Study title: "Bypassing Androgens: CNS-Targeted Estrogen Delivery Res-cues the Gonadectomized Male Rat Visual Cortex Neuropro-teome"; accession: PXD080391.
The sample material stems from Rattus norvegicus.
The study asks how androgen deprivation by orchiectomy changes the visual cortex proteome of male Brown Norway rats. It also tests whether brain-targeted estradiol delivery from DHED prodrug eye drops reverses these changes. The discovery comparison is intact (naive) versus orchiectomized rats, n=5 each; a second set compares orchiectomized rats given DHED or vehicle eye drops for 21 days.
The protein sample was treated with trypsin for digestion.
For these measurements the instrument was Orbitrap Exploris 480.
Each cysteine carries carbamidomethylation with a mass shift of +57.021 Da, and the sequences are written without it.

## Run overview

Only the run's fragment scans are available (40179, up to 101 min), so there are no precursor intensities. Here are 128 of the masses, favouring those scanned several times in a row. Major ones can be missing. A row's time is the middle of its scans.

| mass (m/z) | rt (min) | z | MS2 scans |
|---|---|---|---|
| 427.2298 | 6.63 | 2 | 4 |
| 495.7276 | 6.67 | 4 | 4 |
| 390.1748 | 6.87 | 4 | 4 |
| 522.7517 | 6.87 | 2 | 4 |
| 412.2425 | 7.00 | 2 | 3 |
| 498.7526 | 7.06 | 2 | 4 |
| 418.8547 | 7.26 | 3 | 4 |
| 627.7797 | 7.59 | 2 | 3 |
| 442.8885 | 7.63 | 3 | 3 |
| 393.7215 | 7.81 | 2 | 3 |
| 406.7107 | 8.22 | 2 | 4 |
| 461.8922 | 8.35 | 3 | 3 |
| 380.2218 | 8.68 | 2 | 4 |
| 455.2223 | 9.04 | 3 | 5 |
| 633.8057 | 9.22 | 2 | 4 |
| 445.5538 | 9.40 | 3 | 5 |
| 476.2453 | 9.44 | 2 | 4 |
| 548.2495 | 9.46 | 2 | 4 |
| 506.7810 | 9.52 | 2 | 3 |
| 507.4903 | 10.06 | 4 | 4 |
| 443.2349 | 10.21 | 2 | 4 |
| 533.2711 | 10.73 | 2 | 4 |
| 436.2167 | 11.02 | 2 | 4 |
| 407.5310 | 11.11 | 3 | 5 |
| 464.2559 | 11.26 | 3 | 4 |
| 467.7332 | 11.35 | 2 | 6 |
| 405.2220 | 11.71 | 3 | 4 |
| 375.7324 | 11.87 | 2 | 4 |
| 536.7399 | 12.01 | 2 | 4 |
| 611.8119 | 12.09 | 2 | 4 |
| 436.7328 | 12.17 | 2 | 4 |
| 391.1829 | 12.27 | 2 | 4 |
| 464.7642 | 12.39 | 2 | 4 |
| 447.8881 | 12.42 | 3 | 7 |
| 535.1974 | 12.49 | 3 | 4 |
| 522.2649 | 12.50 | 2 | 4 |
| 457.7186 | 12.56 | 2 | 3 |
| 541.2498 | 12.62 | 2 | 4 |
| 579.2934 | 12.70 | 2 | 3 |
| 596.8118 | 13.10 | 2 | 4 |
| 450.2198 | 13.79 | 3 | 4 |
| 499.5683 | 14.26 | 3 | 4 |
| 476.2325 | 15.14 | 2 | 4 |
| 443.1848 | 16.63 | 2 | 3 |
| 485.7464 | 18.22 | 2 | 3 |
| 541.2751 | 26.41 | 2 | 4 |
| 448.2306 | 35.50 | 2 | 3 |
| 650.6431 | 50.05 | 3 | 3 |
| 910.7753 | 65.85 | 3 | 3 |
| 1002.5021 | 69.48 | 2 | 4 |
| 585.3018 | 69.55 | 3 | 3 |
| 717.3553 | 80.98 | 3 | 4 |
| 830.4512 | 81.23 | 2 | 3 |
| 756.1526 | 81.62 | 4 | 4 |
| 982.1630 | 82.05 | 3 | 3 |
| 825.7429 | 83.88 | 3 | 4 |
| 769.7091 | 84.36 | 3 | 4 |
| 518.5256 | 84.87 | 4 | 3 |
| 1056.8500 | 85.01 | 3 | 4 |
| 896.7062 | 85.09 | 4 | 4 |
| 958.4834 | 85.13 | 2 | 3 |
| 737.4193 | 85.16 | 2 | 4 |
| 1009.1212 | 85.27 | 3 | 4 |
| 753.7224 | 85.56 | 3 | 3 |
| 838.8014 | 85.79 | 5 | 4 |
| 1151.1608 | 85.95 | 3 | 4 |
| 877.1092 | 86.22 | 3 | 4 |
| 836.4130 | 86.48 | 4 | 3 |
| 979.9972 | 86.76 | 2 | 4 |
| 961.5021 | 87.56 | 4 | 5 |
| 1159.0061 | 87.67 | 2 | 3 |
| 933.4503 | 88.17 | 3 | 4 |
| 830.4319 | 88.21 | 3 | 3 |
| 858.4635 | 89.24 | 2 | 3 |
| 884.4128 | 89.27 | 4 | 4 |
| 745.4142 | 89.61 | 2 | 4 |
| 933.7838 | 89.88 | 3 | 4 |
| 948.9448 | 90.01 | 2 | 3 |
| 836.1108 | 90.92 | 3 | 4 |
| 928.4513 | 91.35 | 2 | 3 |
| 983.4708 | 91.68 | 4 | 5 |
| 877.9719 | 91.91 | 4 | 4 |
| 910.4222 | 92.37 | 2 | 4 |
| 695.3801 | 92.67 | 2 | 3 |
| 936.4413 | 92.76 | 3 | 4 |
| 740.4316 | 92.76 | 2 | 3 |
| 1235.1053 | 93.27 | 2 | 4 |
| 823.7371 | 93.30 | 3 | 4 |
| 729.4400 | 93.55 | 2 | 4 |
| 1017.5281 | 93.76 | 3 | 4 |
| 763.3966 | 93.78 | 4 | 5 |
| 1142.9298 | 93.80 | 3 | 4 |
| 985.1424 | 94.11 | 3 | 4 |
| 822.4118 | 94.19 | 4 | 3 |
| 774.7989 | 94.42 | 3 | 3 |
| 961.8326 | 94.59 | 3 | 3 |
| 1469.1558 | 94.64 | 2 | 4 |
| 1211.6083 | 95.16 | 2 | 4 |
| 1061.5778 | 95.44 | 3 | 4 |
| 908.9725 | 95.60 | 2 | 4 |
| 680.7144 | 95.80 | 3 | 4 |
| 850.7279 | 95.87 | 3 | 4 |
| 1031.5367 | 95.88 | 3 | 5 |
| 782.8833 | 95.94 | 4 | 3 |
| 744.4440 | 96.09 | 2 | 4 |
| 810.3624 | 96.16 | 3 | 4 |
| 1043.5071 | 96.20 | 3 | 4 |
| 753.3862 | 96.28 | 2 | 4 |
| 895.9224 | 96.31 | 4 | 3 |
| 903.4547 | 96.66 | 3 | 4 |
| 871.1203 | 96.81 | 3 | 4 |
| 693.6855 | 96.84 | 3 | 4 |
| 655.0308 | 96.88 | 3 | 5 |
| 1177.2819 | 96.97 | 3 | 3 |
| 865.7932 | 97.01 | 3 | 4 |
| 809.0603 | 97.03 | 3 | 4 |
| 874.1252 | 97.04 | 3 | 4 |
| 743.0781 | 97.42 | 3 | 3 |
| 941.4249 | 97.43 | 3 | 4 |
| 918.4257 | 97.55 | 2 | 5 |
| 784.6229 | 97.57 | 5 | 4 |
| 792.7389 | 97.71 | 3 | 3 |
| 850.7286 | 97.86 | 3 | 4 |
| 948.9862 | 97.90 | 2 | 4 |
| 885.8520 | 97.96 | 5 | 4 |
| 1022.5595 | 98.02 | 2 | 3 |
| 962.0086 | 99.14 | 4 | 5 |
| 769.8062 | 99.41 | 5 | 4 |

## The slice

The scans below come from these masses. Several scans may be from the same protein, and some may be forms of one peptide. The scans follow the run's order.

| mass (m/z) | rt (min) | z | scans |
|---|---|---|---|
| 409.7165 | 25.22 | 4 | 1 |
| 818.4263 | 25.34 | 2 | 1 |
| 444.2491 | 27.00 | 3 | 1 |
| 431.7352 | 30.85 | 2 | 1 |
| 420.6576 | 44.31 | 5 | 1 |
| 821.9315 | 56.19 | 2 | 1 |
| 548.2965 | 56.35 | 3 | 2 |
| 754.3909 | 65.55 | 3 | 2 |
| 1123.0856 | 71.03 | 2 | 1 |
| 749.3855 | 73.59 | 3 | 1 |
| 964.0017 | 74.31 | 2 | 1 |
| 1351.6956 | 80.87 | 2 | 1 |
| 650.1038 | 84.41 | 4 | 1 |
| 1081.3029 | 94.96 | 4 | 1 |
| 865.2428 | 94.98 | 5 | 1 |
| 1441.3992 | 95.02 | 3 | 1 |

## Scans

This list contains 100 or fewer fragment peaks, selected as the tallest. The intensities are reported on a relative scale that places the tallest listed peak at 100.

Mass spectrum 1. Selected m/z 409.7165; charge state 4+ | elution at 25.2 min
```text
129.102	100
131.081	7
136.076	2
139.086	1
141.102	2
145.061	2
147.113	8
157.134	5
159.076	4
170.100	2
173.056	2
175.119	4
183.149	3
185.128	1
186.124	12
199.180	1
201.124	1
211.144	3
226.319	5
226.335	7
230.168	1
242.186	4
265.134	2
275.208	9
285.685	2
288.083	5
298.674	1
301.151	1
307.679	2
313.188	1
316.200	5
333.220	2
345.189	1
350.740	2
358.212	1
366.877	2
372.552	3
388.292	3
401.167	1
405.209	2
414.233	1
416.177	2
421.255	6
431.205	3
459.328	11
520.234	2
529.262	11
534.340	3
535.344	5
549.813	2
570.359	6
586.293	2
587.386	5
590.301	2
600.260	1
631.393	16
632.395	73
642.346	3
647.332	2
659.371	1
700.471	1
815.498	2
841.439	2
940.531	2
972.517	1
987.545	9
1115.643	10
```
Matches: {"SAALPSHSSVISQHSK": "very likely"}
Source protein: Alpha-ketoglutarate dehydrogenase subunit 4 (Kgd4, A0A8I6AK02)
Peak identities: y_1-H2O 129.102, a_2 131.081, y_1 147.113, b_2 159.076, y_5 586.293, y_12²⁺ 647.332, y_9 972.517
Another precursor seems to contribute: LKGDDLQAIKK [z=3] - b_2 242.186, y_2 275.208, y_3 388.292, b_4 414.233, y_4 459.328, b_5 529.262, y_5 587.386, b_6 642.346, y_6 700.471, y_7 815.498, b_8 841.439, y_9 987.545, y_10 1115.643

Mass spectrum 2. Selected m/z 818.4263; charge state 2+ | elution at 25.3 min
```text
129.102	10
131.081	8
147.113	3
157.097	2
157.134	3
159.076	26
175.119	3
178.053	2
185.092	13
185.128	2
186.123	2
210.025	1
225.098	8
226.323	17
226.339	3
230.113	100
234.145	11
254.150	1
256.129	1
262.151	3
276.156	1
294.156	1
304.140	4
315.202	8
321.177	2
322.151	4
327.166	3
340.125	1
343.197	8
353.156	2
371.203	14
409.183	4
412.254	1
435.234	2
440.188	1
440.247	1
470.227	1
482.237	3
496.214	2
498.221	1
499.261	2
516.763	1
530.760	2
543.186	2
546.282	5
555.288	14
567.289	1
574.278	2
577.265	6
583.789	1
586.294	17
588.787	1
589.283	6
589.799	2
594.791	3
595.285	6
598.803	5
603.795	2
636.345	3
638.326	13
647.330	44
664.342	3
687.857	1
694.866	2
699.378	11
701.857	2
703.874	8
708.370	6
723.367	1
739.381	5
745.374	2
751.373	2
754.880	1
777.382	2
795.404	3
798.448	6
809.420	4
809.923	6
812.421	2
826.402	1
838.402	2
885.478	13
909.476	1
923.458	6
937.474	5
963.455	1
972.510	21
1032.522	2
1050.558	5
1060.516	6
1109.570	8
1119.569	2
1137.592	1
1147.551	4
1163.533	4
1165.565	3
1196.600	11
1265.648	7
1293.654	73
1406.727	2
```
Same neutral mass as scan 1, at another charge and at about the same time. The peaks in common include that scan's b_2, y_1, y_5, y_9 and y_12²⁺.
Matches: {"SAALPSHSSVISQHSK": "near certain"}
Source protein: Alpha-ketoglutarate dehydrogenase subunit 4 (Kgd4, A0A8I6AK02)
Peak identities: y_1-H2O 129.102, a_2 131.081, y_1 147.113, internal PS-CO 157.097, internal AL-CO 157.134, b_2 159.076, internal PS 185.092, internal AL 185.128, internal SH 225.098, b_3 230.113, y_2 234.145, internal PSH-H2O 304.140, a_4 315.202, internal PSH 322.151, b_4 343.197, internal SQH 353.156, y_3 371.203, internal PSHS 409.183, a_5 412.254, internal LPSH 435.234, internal SQHS 440.188, b_5 440.247, y_4-NH3 482.237, internal PSHSS 496.214, y_4 499.261, y_10-H2O²⁺ 546.282, y_10²⁺ 555.288, y_5 586.294, y_11-H2O²⁺ 589.799, internal PSHSSV 595.285, y_11²⁺ 598.803, a_7 636.345, y_12-H2O²⁺ 638.326, y_12²⁺ 647.330, b_7 664.342, y_13-H2O²⁺ 694.866, y_6 699.378, b_14²⁺ 701.857, y_13²⁺ 703.874, b_15²⁺ 745.374, b_8 751.373, y_7 798.448, parent-H2O²⁺ 809.420, parent-H2O²⁺+i 809.923, b_9 838.402, y_8 885.478, a_10 909.476, b_10 937.474, y_9 972.510, b_11 1050.558, y_10 1109.570, b_12-H2O 1119.569, b_12 1137.592, y_11 1196.600, b_13 1265.648, y_12 1293.654, y_13 1406.727

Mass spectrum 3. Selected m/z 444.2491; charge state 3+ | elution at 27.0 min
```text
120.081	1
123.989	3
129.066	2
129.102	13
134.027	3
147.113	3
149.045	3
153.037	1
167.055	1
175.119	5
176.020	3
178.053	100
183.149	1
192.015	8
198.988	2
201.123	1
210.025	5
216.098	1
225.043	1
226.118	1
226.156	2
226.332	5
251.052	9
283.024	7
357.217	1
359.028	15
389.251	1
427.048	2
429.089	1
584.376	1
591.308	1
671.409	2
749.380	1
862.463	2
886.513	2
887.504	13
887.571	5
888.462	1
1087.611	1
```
Matches: {"DKPKLSASDTLR": "very likely"}
Source protein: Alpha-ketoglutarate dehydrogenase subunit 4 (Kgd4, A0A8I6AK02)
Peak identities: y_1 175.119, b_2-H2O 226.118, y_3 389.251, y_5 591.308, y_7 749.380, y_8 862.463, y_10 1087.611

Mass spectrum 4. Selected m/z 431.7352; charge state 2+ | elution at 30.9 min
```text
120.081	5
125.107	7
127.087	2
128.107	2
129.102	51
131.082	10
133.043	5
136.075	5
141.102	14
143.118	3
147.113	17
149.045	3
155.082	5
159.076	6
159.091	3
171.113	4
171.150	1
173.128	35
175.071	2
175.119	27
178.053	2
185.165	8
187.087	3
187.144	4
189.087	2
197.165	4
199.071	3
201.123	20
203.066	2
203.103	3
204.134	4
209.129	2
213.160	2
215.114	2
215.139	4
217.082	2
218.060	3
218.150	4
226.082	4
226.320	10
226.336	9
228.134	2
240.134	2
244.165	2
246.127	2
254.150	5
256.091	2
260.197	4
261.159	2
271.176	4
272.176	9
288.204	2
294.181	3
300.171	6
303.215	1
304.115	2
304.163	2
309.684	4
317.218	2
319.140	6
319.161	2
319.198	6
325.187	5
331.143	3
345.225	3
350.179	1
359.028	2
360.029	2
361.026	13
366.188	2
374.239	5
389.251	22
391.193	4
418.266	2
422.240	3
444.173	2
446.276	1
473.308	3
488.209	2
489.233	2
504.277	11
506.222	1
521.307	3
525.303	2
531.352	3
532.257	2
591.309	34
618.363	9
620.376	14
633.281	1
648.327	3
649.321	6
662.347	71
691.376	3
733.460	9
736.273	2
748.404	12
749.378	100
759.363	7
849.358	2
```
Relative to scan 3, this peptide measures about 468.27 Da lighter. The peaks in common include that scan's y_1, y_3, y_5 and y_7.
Matches: {"LSASDTLR": "near certain"}
Source protein: Alpha-ketoglutarate dehydrogenase subunit 4 (Kgd4, A0A8I6AK02)
Peak identities: internal SA-CO 131.082, internal SA 159.076, a_2 173.128, internal SD-CO 175.071, y_1 175.119, internal TL-CO 187.144, internal DT-CO 189.087, internal DT-H2O 199.071, b_2 201.123, internal SD 203.066, internal TL 215.139, internal DT 217.082, a_3 244.165, b_3-H2O 254.150, y_2-NH3 271.176, y_2 288.204, internal SDT 304.115, y_7-H2O²⁺ 366.188, y_3 389.251, y_4 504.277, y_5 591.309, y_6 662.347, y_7 749.378
Another precursor seems to contribute: IGCIVTAK [z=2] - y_1 147.113, b_2 171.113, y_2 218.150, y_3 319.198, b_3 331.143, y_4 418.266, y_5 531.352, y_6 691.376, y_7 748.404

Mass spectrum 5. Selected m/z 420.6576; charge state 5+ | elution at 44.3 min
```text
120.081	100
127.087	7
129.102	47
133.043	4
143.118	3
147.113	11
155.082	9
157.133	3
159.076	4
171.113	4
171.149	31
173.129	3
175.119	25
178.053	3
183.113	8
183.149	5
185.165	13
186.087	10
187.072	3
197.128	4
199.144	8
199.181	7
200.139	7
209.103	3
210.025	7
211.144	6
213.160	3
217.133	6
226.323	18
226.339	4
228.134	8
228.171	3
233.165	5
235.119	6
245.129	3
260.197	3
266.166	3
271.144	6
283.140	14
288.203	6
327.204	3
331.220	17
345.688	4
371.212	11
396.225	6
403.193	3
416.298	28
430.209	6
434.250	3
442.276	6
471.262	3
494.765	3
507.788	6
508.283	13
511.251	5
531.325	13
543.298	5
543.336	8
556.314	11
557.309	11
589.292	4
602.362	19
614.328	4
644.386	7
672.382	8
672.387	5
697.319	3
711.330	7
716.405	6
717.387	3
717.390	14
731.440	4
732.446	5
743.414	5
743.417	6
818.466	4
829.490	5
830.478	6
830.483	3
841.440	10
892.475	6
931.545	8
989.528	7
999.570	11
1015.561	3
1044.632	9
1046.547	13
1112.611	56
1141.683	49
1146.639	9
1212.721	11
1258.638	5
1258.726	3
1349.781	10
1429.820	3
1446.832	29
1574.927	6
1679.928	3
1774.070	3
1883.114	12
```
Matches: {"VVQVVKPHAPLIKFPN[+0.9840]RR": "near certain"}
Source protein: Alpha-ketoglutarate dehydrogenase subunit 4 (Kgd4, A0A8I6AK02)
Peak identities: Imm-F 120.081, a_2 171.149, y_1 175.119, b_2 199.144, b_3 327.204, y_2 331.220, y_5²⁺ 345.688, internal KPHA 434.250, y_4 543.298, y_6 818.466, y_7 931.545, y_8 1044.632, y_9 1141.683, y_10 1212.721, y_11 1349.781, y_12 1446.832, y_13 1574.927

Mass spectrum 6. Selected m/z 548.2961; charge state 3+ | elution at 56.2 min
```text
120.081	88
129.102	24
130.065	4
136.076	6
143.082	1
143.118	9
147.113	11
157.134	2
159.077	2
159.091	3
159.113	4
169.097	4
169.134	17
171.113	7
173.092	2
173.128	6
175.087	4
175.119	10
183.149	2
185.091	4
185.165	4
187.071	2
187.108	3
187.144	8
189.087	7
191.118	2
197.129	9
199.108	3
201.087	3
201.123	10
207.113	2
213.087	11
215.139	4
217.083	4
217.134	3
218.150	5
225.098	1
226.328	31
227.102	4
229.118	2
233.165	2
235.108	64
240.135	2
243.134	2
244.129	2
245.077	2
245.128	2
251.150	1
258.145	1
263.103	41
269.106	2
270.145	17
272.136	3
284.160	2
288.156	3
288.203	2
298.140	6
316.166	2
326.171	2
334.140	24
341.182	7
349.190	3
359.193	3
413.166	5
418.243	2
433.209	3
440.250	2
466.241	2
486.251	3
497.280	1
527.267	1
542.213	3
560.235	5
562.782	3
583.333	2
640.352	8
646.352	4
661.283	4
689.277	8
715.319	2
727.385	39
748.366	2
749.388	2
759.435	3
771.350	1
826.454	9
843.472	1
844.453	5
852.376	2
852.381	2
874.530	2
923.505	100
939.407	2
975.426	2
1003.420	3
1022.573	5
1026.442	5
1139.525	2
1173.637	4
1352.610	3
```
Matches: {"DFAVSTVPVSGASHLR": "very likely"}
Source protein: Putative hydrolase DDAH2 (Ddah2, Q6MG60)
Peak identities: Imm-F 120.081, internal AV-CO 143.118, internal AS 159.077, internal VS-CO 159.113, internal VS-H2O 169.097, internal VP-CO 169.134, internal AV 171.113, internal TV-CO 173.128, y_1 175.119, internal VS 187.108, internal ST 189.087, internal VP 197.129, internal TV 201.123, internal SH 225.098, a_2 235.108, internal AVS-H2O 240.135, internal VSG 244.129, internal HL 251.150, internal AVS 258.145, b_2 263.103, internal VST-H2O 270.145, internal PVS 284.160, internal VST 288.156, y_2 288.203, b_3 334.140, internal PVSG 341.182, internal AVST 359.193, b_4 433.209, y_5 583.333, y_6 640.352, y_7 727.385, y_8 826.454, y_9 923.505, y_10 1022.573

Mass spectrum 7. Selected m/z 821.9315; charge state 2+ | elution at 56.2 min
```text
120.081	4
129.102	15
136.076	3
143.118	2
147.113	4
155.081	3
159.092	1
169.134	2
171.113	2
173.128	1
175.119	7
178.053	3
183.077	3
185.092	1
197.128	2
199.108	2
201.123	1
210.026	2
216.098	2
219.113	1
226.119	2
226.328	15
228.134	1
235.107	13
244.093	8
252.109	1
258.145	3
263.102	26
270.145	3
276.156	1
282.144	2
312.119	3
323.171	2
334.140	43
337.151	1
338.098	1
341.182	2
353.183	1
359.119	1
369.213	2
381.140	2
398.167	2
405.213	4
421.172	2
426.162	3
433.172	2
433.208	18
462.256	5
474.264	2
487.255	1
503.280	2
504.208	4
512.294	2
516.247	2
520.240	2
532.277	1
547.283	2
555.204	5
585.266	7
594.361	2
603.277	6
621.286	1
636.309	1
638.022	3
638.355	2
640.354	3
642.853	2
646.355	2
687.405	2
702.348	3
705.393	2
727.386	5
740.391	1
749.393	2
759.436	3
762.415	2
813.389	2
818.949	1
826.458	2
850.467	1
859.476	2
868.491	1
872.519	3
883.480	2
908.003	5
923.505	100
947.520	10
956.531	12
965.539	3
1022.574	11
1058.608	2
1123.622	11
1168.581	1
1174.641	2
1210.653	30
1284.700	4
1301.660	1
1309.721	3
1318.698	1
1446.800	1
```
The same neutral mass as scan 6, in a different charge state and at about the same time. The peaks in common include scan 6's b_3, b_4, y_1, y_6, y_7, y_8, y_9 and y_10.
Matches: {"DFAVSTVPVSGASHLR": "near certain"}
Source protein: Putative hydrolase DDAH2 (Ddah2, Q6MG60)
Peak identities: Imm-F 120.081, internal AV-CO 143.118, internal VP-CO 169.134, internal AV 171.113, internal TV-CO 173.128, y_1 175.119, internal VP 197.128, internal TV 201.123, internal SGA 216.098, internal FA 219.113, a_2 235.107, internal AVS 258.145, b_2 263.102, b_3 334.140, internal PVSG 341.182, y_8-NH3²⁺ 405.213, b_4 433.208, y_9²⁺ 462.256, y_10-NH3²⁺ 503.280, y_4 512.294, b_5 520.240, b_6-H2O 603.277, b_6 621.286, y_6 640.354, y_13-H2O²⁺ 646.355, b_7-H2O 702.348, y_7 727.386, y_8 826.458, y_9 923.505, y_10 1022.574, y_11 1123.622, y_12 1210.653, y_13 1309.721

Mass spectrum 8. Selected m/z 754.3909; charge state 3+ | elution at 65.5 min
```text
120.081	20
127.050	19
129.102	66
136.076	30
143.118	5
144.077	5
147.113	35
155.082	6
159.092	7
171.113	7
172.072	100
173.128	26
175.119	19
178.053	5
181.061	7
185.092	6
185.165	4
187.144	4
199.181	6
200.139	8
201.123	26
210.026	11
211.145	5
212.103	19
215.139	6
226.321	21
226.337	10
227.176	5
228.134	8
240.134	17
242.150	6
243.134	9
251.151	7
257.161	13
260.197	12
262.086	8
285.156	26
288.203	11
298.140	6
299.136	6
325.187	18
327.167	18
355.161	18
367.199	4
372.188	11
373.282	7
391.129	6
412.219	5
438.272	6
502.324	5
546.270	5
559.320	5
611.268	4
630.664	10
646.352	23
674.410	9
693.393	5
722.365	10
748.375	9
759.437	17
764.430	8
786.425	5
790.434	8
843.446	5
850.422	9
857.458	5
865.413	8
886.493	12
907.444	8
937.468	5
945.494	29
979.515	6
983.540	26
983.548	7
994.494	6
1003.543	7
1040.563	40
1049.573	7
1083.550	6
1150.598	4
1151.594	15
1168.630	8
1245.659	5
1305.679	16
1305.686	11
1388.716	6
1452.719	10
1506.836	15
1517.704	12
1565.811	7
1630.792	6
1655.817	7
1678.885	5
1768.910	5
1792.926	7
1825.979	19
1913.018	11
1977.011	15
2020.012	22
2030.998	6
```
Matches: {"GNLSPNLLM[+15.9949]HQGPPDTAELIK": "near certain"}
Source protein: Alpha-ketoglutarate dehydrogenase subunit 4 (Kgd4, A0A8I6AK02)
Peak identities: y_1-H2O 129.102, a_2 144.077, y_1 147.113, b_2 172.072, y_3²⁺ 187.144, a_3 257.161, y_2 260.197, b_3 285.156, internal SPN 299.136, internal PNL 325.187, b_4-NH3 355.161, b_4 372.188, y_3 373.282, internal NLSP 412.219, internal PNLL 438.272, y_4 502.324, internal PPDTAE 611.268, y_6 674.410, internal PNLLM[+15.9949]H 722.365, y_8 886.493, y_17²⁺ 945.494, y_9 983.540, y_10 1040.563, y_11-NH3 1151.594, y_11 1168.630, y_12 1305.679, y_13-CH4SO 1388.716, y_13 1452.719, y_14 1565.811, y_15 1678.885, y_16 1792.926, y_17-CH4SO 1825.979, y_18-CH4SO 1913.018, y_18 1977.011
Another precursor seems to contribute: EAFRVFDKDGNGYISAAELR [z=3] - y_1 175.119, y_2 288.203, y_5 559.320, y_6 646.352, y_7 759.437, y_9 979.515

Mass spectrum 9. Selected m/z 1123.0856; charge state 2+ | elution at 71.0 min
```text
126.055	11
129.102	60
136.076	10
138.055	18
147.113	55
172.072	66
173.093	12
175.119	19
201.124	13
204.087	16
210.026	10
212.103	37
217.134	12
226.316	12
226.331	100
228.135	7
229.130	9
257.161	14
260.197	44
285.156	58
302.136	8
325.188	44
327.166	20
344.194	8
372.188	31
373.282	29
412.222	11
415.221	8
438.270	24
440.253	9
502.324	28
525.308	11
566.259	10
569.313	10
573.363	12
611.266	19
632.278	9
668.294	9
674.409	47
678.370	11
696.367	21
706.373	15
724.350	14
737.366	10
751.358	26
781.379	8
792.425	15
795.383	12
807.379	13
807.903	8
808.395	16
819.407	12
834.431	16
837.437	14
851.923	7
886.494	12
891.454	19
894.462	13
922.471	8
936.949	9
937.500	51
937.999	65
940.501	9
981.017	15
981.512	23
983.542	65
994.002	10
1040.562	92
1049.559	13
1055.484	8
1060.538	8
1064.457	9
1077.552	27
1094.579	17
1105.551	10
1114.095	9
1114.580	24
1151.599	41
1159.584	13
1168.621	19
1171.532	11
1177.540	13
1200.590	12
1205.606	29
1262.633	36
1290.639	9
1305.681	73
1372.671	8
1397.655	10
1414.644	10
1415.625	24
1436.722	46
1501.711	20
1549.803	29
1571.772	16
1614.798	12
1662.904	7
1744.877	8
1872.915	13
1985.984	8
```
Compared with scan 8, the neutral mass is about 15.99 Da lighter. Recurring here: that scan's y_3, y_4, y_6, y_8, y_9, y_10, y_11 and y_12. Shifted by that mass, divided by the ion's charge: that scan's y_13 to 1436.722, y_14 to 1549.803, y_15 to 1662.904, y_17²⁺ to 937.500.
Matches: {"GNLSPNLLMHQGPPDTAELIK": "near certain"}
Source protein: Alpha-ketoglutarate dehydrogenase subunit 4 (Kgd4, A0A8I6AK02)
Peak identities: y_1-H2O 129.102, y_1 147.113, b_2 172.072, internal TA 173.093, internal LS 201.124, internal PN 212.103, internal NL 228.135, a_3 257.161, y_2 260.197, b_3 285.156, internal TAE 302.136, internal PNL 325.188, a_4 344.194, b_4 372.188, y_3 373.282, internal NLSP 412.222, internal TAEL 415.221, internal PNLL 438.270, y_4 502.324, b_6-NH3 566.259, internal PNLLM 569.313, y_5 573.363, internal PPDTAE 611.266, y_6 674.409, b_7 696.367, internal PNLLMH 706.373, b_8-NH3 792.425, y_8 886.494, b_18²⁺ 936.949, y_17²⁺ 937.500, y_17²⁺+i 937.999, b_9 940.501, y_18²⁺ 981.017, y_18²⁺+i 981.512, y_9 983.542, y_10 1040.562, a_10 1049.559, b_10 1077.552, y_20²⁺ 1094.579, parent-NH3²⁺ 1114.580, y_11-NH3 1151.599, y_11 1168.621, b_11 1205.606, b_12 1262.633, y_12 1305.681, y_13 1436.722, y_14 1549.803, b_15 1571.772, y_15 1662.904, b_19 1985.984

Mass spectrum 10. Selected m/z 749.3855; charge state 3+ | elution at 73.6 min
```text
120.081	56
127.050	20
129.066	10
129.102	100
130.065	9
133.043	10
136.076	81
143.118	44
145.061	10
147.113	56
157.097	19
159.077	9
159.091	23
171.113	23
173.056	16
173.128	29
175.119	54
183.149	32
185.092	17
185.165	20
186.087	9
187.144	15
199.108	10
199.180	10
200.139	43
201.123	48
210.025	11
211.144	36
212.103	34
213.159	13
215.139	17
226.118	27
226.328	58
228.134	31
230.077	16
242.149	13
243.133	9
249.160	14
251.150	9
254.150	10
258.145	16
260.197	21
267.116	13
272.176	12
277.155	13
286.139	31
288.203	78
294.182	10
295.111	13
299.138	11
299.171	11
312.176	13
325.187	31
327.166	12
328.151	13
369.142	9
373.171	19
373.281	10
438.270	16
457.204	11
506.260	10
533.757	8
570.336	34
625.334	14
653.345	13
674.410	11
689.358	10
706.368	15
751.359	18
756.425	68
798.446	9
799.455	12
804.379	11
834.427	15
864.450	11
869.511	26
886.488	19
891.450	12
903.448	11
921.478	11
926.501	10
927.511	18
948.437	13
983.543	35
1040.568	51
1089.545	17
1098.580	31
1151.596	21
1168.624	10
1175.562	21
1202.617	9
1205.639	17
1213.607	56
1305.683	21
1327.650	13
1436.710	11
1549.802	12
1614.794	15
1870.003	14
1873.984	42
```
Against scan 9, the neutral mass is about 0.98 Da heavier. Recurring here: scan 9's y_6, y_8, y_9, y_10, y_11, y_12, y_13 and y_14. Shifted by that mass: that scan's b_2 to 173.056, b_3 to 286.139, b_4 to 373.171.
Matches: {"GN[+0.9840]LSPNLLMHQGPPDTAELIK": "near certain"}
Source protein: Alpha-ketoglutarate dehydrogenase subunit 4 (Kgd4, A0A8I6AK02)
Peak identities: y_1-H2O 129.102, a_2 145.061, y_1 147.113, b_2 173.056, y_3²⁺ 187.144, a_3 258.145, y_2 260.197, b_3 286.139, b_4 373.171, y_3 373.281, y_12²⁺ 653.345, y_6 674.410, y_8 886.488, y_9 983.543, y_10 1040.568, y_11-NH3 1151.596, y_11 1168.624, y_12 1305.683, y_13 1436.710, y_14 1549.802, y_17 1873.984

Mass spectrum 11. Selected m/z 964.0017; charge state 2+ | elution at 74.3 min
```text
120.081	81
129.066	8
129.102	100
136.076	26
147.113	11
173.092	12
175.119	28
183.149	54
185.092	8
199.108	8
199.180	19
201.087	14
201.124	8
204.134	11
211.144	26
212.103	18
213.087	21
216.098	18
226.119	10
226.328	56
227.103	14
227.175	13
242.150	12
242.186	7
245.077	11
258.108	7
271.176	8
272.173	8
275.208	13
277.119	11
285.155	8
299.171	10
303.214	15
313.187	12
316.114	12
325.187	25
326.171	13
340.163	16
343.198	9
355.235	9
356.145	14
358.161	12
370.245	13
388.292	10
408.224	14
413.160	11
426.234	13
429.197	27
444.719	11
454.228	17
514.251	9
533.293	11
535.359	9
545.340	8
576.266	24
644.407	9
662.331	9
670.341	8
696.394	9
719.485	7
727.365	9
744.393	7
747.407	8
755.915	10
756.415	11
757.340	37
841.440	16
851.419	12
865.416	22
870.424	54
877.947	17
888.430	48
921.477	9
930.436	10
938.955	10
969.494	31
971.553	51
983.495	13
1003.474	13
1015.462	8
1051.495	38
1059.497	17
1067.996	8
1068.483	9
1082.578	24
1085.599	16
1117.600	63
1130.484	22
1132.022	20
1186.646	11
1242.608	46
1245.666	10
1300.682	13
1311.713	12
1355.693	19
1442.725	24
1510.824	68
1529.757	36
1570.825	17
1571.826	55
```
Matches: {"VGAGLSSLCLVLSTRPHC": "near certain"}
Source protein: Putative hydrolase DDAH2 (Ddah2, Q6MG60)
Peak identities: a_2 129.102, internal AGL 242.150, b_4 285.155, internal GAGL 299.171, y_3 413.160, y_6 757.340, y_7 870.424, y_8 969.494, y_9 1082.578, y_10 1242.608, y_11 1355.693, y_12 1442.725, y_13 1529.757
Another precursor seems to contribute: RYGHGVSEEDKGFGPIFEEQPINTIYPEESLEGK [z=4] - y_1 147.113, y_2 204.134, b_4 514.251, y_5 533.293, y_6 662.331, b_6 670.341, y_8 888.430, b_9 1015.462, y_9 1051.495, b_10 1130.484

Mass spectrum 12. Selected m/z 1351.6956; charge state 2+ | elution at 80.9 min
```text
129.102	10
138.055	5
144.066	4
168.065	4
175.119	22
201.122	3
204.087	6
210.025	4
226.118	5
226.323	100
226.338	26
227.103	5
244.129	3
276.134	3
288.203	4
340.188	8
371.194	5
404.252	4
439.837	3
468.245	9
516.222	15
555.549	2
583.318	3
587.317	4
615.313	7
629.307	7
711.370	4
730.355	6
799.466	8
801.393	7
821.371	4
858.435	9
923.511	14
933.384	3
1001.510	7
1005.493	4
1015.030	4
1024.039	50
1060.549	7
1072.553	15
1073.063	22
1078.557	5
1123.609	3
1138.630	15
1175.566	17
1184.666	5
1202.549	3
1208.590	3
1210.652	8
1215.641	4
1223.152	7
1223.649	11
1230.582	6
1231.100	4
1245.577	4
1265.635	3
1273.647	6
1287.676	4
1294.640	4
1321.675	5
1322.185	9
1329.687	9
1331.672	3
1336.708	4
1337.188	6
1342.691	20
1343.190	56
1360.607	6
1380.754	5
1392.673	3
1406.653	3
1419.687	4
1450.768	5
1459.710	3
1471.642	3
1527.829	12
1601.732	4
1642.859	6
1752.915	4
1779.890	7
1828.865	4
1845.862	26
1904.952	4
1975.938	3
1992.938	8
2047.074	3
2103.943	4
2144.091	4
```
Against scan 6, this peptide measures about 1059.51 Da heavier. Recurring here: scan 6's y_1, y_2 and y_9. Shifted by that mass: scan 6's y_5 to 1642.859 (y_16 here).
Matches: {"GAEIVADTFRDFAVSTVPVSGASHLR": "very likely"}
Source protein: Putative hydrolase DDAH2 (Ddah2, Q6MG60)
Peak identities: y_1 175.119, internal VSG-H2O 226.118, internal VSG 244.129, y_2 288.203, b_4 371.194, y_9 923.511, y_19-H2O²⁺ 1015.030, y_19²⁺ 1024.039, b_10 1060.549, y_20-H2O²⁺ 1072.553, y_20-H2O²⁺+i 1073.063, y_11 1123.609, b_11 1175.566, y_12 1210.652, y_23²⁺ 1223.152, y_23²⁺+i 1223.649, y_24²⁺ 1287.676, parent-H2O²⁺ 1342.691, parent-NH3²⁺ 1343.190, y_14 1380.754, y_15 1527.829, y_16 1642.859, b_17 1779.890, y_19 2047.074, y_20-H2O 2144.091

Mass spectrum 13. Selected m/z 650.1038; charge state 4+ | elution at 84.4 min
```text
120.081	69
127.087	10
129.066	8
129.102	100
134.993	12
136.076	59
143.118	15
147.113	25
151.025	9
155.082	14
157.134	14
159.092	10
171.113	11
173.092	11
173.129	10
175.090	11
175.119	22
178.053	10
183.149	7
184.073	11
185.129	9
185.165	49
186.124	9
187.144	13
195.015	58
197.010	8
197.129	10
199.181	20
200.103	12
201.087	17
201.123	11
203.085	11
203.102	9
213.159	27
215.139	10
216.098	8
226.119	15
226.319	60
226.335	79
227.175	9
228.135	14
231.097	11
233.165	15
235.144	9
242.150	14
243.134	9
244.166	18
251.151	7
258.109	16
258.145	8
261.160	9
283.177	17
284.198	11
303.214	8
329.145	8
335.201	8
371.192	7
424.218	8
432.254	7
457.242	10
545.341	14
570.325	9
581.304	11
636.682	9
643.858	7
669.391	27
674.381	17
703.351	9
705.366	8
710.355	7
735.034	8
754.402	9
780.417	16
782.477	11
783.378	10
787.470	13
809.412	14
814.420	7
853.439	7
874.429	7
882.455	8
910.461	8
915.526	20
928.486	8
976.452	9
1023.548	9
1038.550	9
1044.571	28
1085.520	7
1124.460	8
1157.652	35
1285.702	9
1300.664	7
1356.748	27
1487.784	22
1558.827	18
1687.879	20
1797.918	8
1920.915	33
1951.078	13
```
Matches: {"VLKEQALQEAMAQLEQLELERK": "near certain"}
Source protein: Switching B-cell complex subunit SWAP70 (Swap70, D3ZRE7)
Peak identities: y_1-H2O 129.102, y_1 147.113, a_2 185.165, b_2 213.159, y_2 303.214, internal EQA 329.145, b_6²⁺ 335.201, internal LQE 371.192, y_3 432.254, internal KEQA 457.242, y_4 545.341, y_9-H2O²⁺ 570.325, b_6 669.391, y_5 674.381, b_7 782.477, y_6 787.470, y_7 915.526, y_8 1044.571, y_9 1157.652, y_10 1285.702, y_11 1356.748, y_12 1487.784, y_13 1558.827, y_14 1687.879, y_15-H2O 1797.918

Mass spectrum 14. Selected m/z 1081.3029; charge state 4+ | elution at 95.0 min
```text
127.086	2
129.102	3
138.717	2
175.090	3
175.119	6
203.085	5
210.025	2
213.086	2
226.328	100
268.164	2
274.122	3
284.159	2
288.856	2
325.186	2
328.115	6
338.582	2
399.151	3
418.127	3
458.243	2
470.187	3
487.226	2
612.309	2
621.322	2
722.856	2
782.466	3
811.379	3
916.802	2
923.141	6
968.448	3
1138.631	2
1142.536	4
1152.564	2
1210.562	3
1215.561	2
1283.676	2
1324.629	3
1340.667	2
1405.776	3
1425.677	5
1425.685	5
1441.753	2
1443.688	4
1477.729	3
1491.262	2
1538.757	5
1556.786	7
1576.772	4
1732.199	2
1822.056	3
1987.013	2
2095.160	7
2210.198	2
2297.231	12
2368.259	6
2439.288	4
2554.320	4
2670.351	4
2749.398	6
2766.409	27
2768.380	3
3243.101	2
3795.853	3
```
Matches: {"AMAALTDHPYASLTLPDDAASDCLFLRPGLPGTTPFLLHR": "very likely"}
Source protein: Putative hydrolase DDAH2 (Ddah2, Q6MG60)
Peak identities: a_2 175.090, y_1 175.119, b_2 203.085, internal PGL 268.164, b_3 274.122, internal GLPG 325.186, internal PDD 328.115, internal PDDA 399.151, b_5 458.243, internal PDDAA 470.187, y_6 782.466, b_8 811.379, y_10 1138.631, b_11 1142.536, y_13 1405.776, b_14-H2O 1425.685, b_14 1443.688, b_15-H2O 1538.757, b_15 1556.786, y_16 1822.056, y_18 2095.160, y_19 2210.198, y_20 2297.231, y_21 2368.259, y_22 2439.288, y_23 2554.320, y_25-NH3 2749.398, y_25 2766.409

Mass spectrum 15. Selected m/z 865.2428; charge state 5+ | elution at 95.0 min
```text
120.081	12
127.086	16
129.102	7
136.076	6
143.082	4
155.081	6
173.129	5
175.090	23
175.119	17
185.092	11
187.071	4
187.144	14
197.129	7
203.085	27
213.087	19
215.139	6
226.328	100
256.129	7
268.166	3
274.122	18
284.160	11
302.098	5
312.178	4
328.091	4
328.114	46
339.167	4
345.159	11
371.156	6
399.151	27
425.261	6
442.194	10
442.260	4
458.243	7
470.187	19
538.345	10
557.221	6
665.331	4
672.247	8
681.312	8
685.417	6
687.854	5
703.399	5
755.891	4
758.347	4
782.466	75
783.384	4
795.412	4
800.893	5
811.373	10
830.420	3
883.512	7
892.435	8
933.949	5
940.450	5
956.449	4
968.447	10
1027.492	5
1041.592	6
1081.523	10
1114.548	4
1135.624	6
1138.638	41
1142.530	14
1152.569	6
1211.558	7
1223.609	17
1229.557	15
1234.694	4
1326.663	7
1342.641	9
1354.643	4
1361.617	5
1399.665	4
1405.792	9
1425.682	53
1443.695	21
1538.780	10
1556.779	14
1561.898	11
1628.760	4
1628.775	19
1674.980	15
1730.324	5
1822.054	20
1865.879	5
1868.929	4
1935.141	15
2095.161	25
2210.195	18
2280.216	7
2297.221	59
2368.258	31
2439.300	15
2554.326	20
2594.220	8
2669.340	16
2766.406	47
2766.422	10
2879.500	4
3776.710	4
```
The same neutral mass as scan 14, at another charge and at about the same time. The peaks in common include that scan's y_16, y_18, y_19, y_20, y_21, y_22, y_23 and y_25.
Matches: {"AMAALTDHPYASLTLPDDAASDCLFLRPGLPGTTPFLLHR": "near certain"}
Source protein: Putative hydrolase DDAH2 (Ddah2, Q6MG60)
Peak identities: Imm-F 120.081, internal PG-CO 127.086, Imm-Y 136.076, internal AA 143.082, internal PG 155.081, a_2 175.090, y_1 175.119, internal PD-CO 185.092, internal DA 187.071, internal LT-CO 187.144, internal LT-H2O 197.129, b_2 203.085, internal PD 213.087, internal LT 215.139, internal PGT 256.129, internal PGL 268.166, b_3 274.122, internal DDA 302.098, y_2 312.178, internal PDD 328.114, b_4 345.159, internal PDDA 399.151, y_3 425.261, y_7²⁺ 442.260, b_5 458.243, internal PDDAA 470.187, y_4 538.345, internal PDDAAS 557.221, y_5 685.417, y_13²⁺ 703.399, y_6 782.466, a_8 783.384, b_8 811.373, y_7 883.512, y_9 1041.592, y_10 1138.638, b_11 1142.530, b_12-H2O 1211.558, b_12 1229.557, y_11-NH3 1234.694, b_13 1342.641, y_13 1405.792, b_14-H2O 1425.682, b_14 1443.695, b_15-H2O 1538.780, b_15 1556.779, y_14 1561.898, y_15 1674.980, y_16 1822.054, b_18-H2O 1865.879, y_17 1935.141, y_18 2095.161, y_19 2210.195, y_20 2297.221, y_21 2368.258, y_22 2439.300, y_23 2554.326, y_24 2669.340, y_25 2766.406, y_26 2879.500

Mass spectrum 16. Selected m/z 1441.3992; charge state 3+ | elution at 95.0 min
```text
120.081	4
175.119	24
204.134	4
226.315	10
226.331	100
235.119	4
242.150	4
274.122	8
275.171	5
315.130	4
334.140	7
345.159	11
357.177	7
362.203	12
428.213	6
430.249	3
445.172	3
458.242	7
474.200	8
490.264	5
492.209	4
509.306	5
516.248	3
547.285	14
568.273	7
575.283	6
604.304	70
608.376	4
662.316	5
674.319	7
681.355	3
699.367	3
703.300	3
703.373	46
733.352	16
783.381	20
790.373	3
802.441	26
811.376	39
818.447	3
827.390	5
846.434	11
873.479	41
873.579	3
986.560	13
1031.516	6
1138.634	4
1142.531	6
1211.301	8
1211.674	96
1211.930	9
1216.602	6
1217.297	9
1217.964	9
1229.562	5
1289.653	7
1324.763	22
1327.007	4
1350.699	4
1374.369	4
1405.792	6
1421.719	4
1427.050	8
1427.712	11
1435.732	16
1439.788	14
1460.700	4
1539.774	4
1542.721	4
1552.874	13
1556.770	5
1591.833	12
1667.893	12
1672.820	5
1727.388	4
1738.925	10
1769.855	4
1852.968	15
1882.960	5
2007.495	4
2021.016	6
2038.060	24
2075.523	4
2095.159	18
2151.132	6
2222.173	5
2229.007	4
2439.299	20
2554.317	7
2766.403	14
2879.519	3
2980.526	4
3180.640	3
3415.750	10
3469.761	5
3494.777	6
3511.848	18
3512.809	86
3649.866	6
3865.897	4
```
Same neutral mass as scan 15, in a different charge state and at about the same time. Shared peaks include scan 15's b_15, y_1, y_10, y_13, y_18, y_22, y_23 and y_25.
Matches: {"AMAALTDHPYASLTLPDDAASDCLFLRPGLPGTTPFLLHR": "very likely"}
Source protein: Putative hydrolase DDAH2 (Ddah2, Q6MG60)
Peak identities: Imm-F 120.081, y_1 175.119, b_3 274.122, b_4 345.159, a_5 430.249, b_5 458.242, b_7 674.319, a_8 783.381, b_8 811.376, y_10 1138.634, b_11 1142.531, b_12 1229.562, y_13 1405.792, parent-NH3³⁺ 1435.732, b_15 1556.770, y_18 2095.159, y_22 2439.299, y_23 2554.317, y_25 2766.403, y_27 2980.526, y_29 3180.640, y_32-NH3 3494.777
Another precursor seems to contribute: LQDAFSAIGQNADLDLPQIAVVGGQSAGK [z=2] - y_2 204.134, b_2 242.150, y_3 275.171, b_3 357.177, y_4 362.203, b_4 428.213, y_5 490.264, y_6 547.285, b_5 575.283, y_7 604.304, b_6 662.316, y_8 703.373, b_7 733.352, y_9 802.441, b_8 846.434, y_10 873.479, y_11 986.560, b_10 1031.516, y_13 1211.674, b_12 1216.602, y_14 1324.763, y_15 1439.788, y_16 1552.874, y_17 1667.893, b_16 1672.820, y_18 1738.925, y_19 1852.968, y_21 2038.060, y_22 2151.132, y_23 2222.173

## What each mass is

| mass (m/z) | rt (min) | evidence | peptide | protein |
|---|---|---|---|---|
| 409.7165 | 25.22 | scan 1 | SAALPSHSSVISQHSK | Kgd4 |
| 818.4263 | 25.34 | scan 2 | SAALPSHSSVISQHSK | Kgd4 |
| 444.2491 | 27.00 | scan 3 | DKPKLSASDTLR | Kgd4 |
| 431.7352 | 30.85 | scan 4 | LSASDTLR | Kgd4 |
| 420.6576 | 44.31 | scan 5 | VVQVVKPHAPLIKFPN[+0.9840]RR | Kgd4 |
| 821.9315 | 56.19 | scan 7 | DFAVSTVPVSGASHLR | Ddah2 |
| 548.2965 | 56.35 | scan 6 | DFAVSTVPVSGASHLR | Ddah2 |
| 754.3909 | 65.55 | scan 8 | GNLSPNLLM[+15.9949]HQGPPDTAELIK | Kgd4 |
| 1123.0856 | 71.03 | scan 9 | GNLSPNLLMHQGPPDTAELIK | Kgd4 |
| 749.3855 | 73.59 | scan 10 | GN[+0.9840]LSPNLLMHQGPPDTAELIK | Kgd4 |
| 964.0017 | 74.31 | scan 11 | VGAGLSSLCLVLSTRPHC | Ddah2 |
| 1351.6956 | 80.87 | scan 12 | GAEIVADTFRDFAVSTVPVSGASHLR | Ddah2 |
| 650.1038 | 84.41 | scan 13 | VLKEQALQEAMAQLEQLELERK | Swap70 |
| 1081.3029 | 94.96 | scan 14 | AMAALTDHPYASLTLPDDAASDCLFLRPGLPGTTPFLLHR | Ddah2 |
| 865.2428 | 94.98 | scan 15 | AMAALTDHPYASLTLPDDAASDCLFLRPGLPGTTPFLLHR | Ddah2 |
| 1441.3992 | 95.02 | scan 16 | AMAALTDHPYASLTLPDDAASDCLFLRPGLPGTTPFLLHR | Ddah2 |

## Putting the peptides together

- Scans 1, 2, 3, 4, 5, 8, 9 and 10: 5 peptides of Alpha-ketoglutarate dehydrogenase subunit 4 (Kgd4, A0A8I6AK02). These scans cover residues 64-130 of its 155 residues.
- Scans 6, 7, 11, 12, 14, 15 and 16: 4 peptides of Putative hydrolase DDAH2 (Ddah2, Q6MG60). These scans cover residues 148-173, 198-237 and 268-285 of its 285 residues.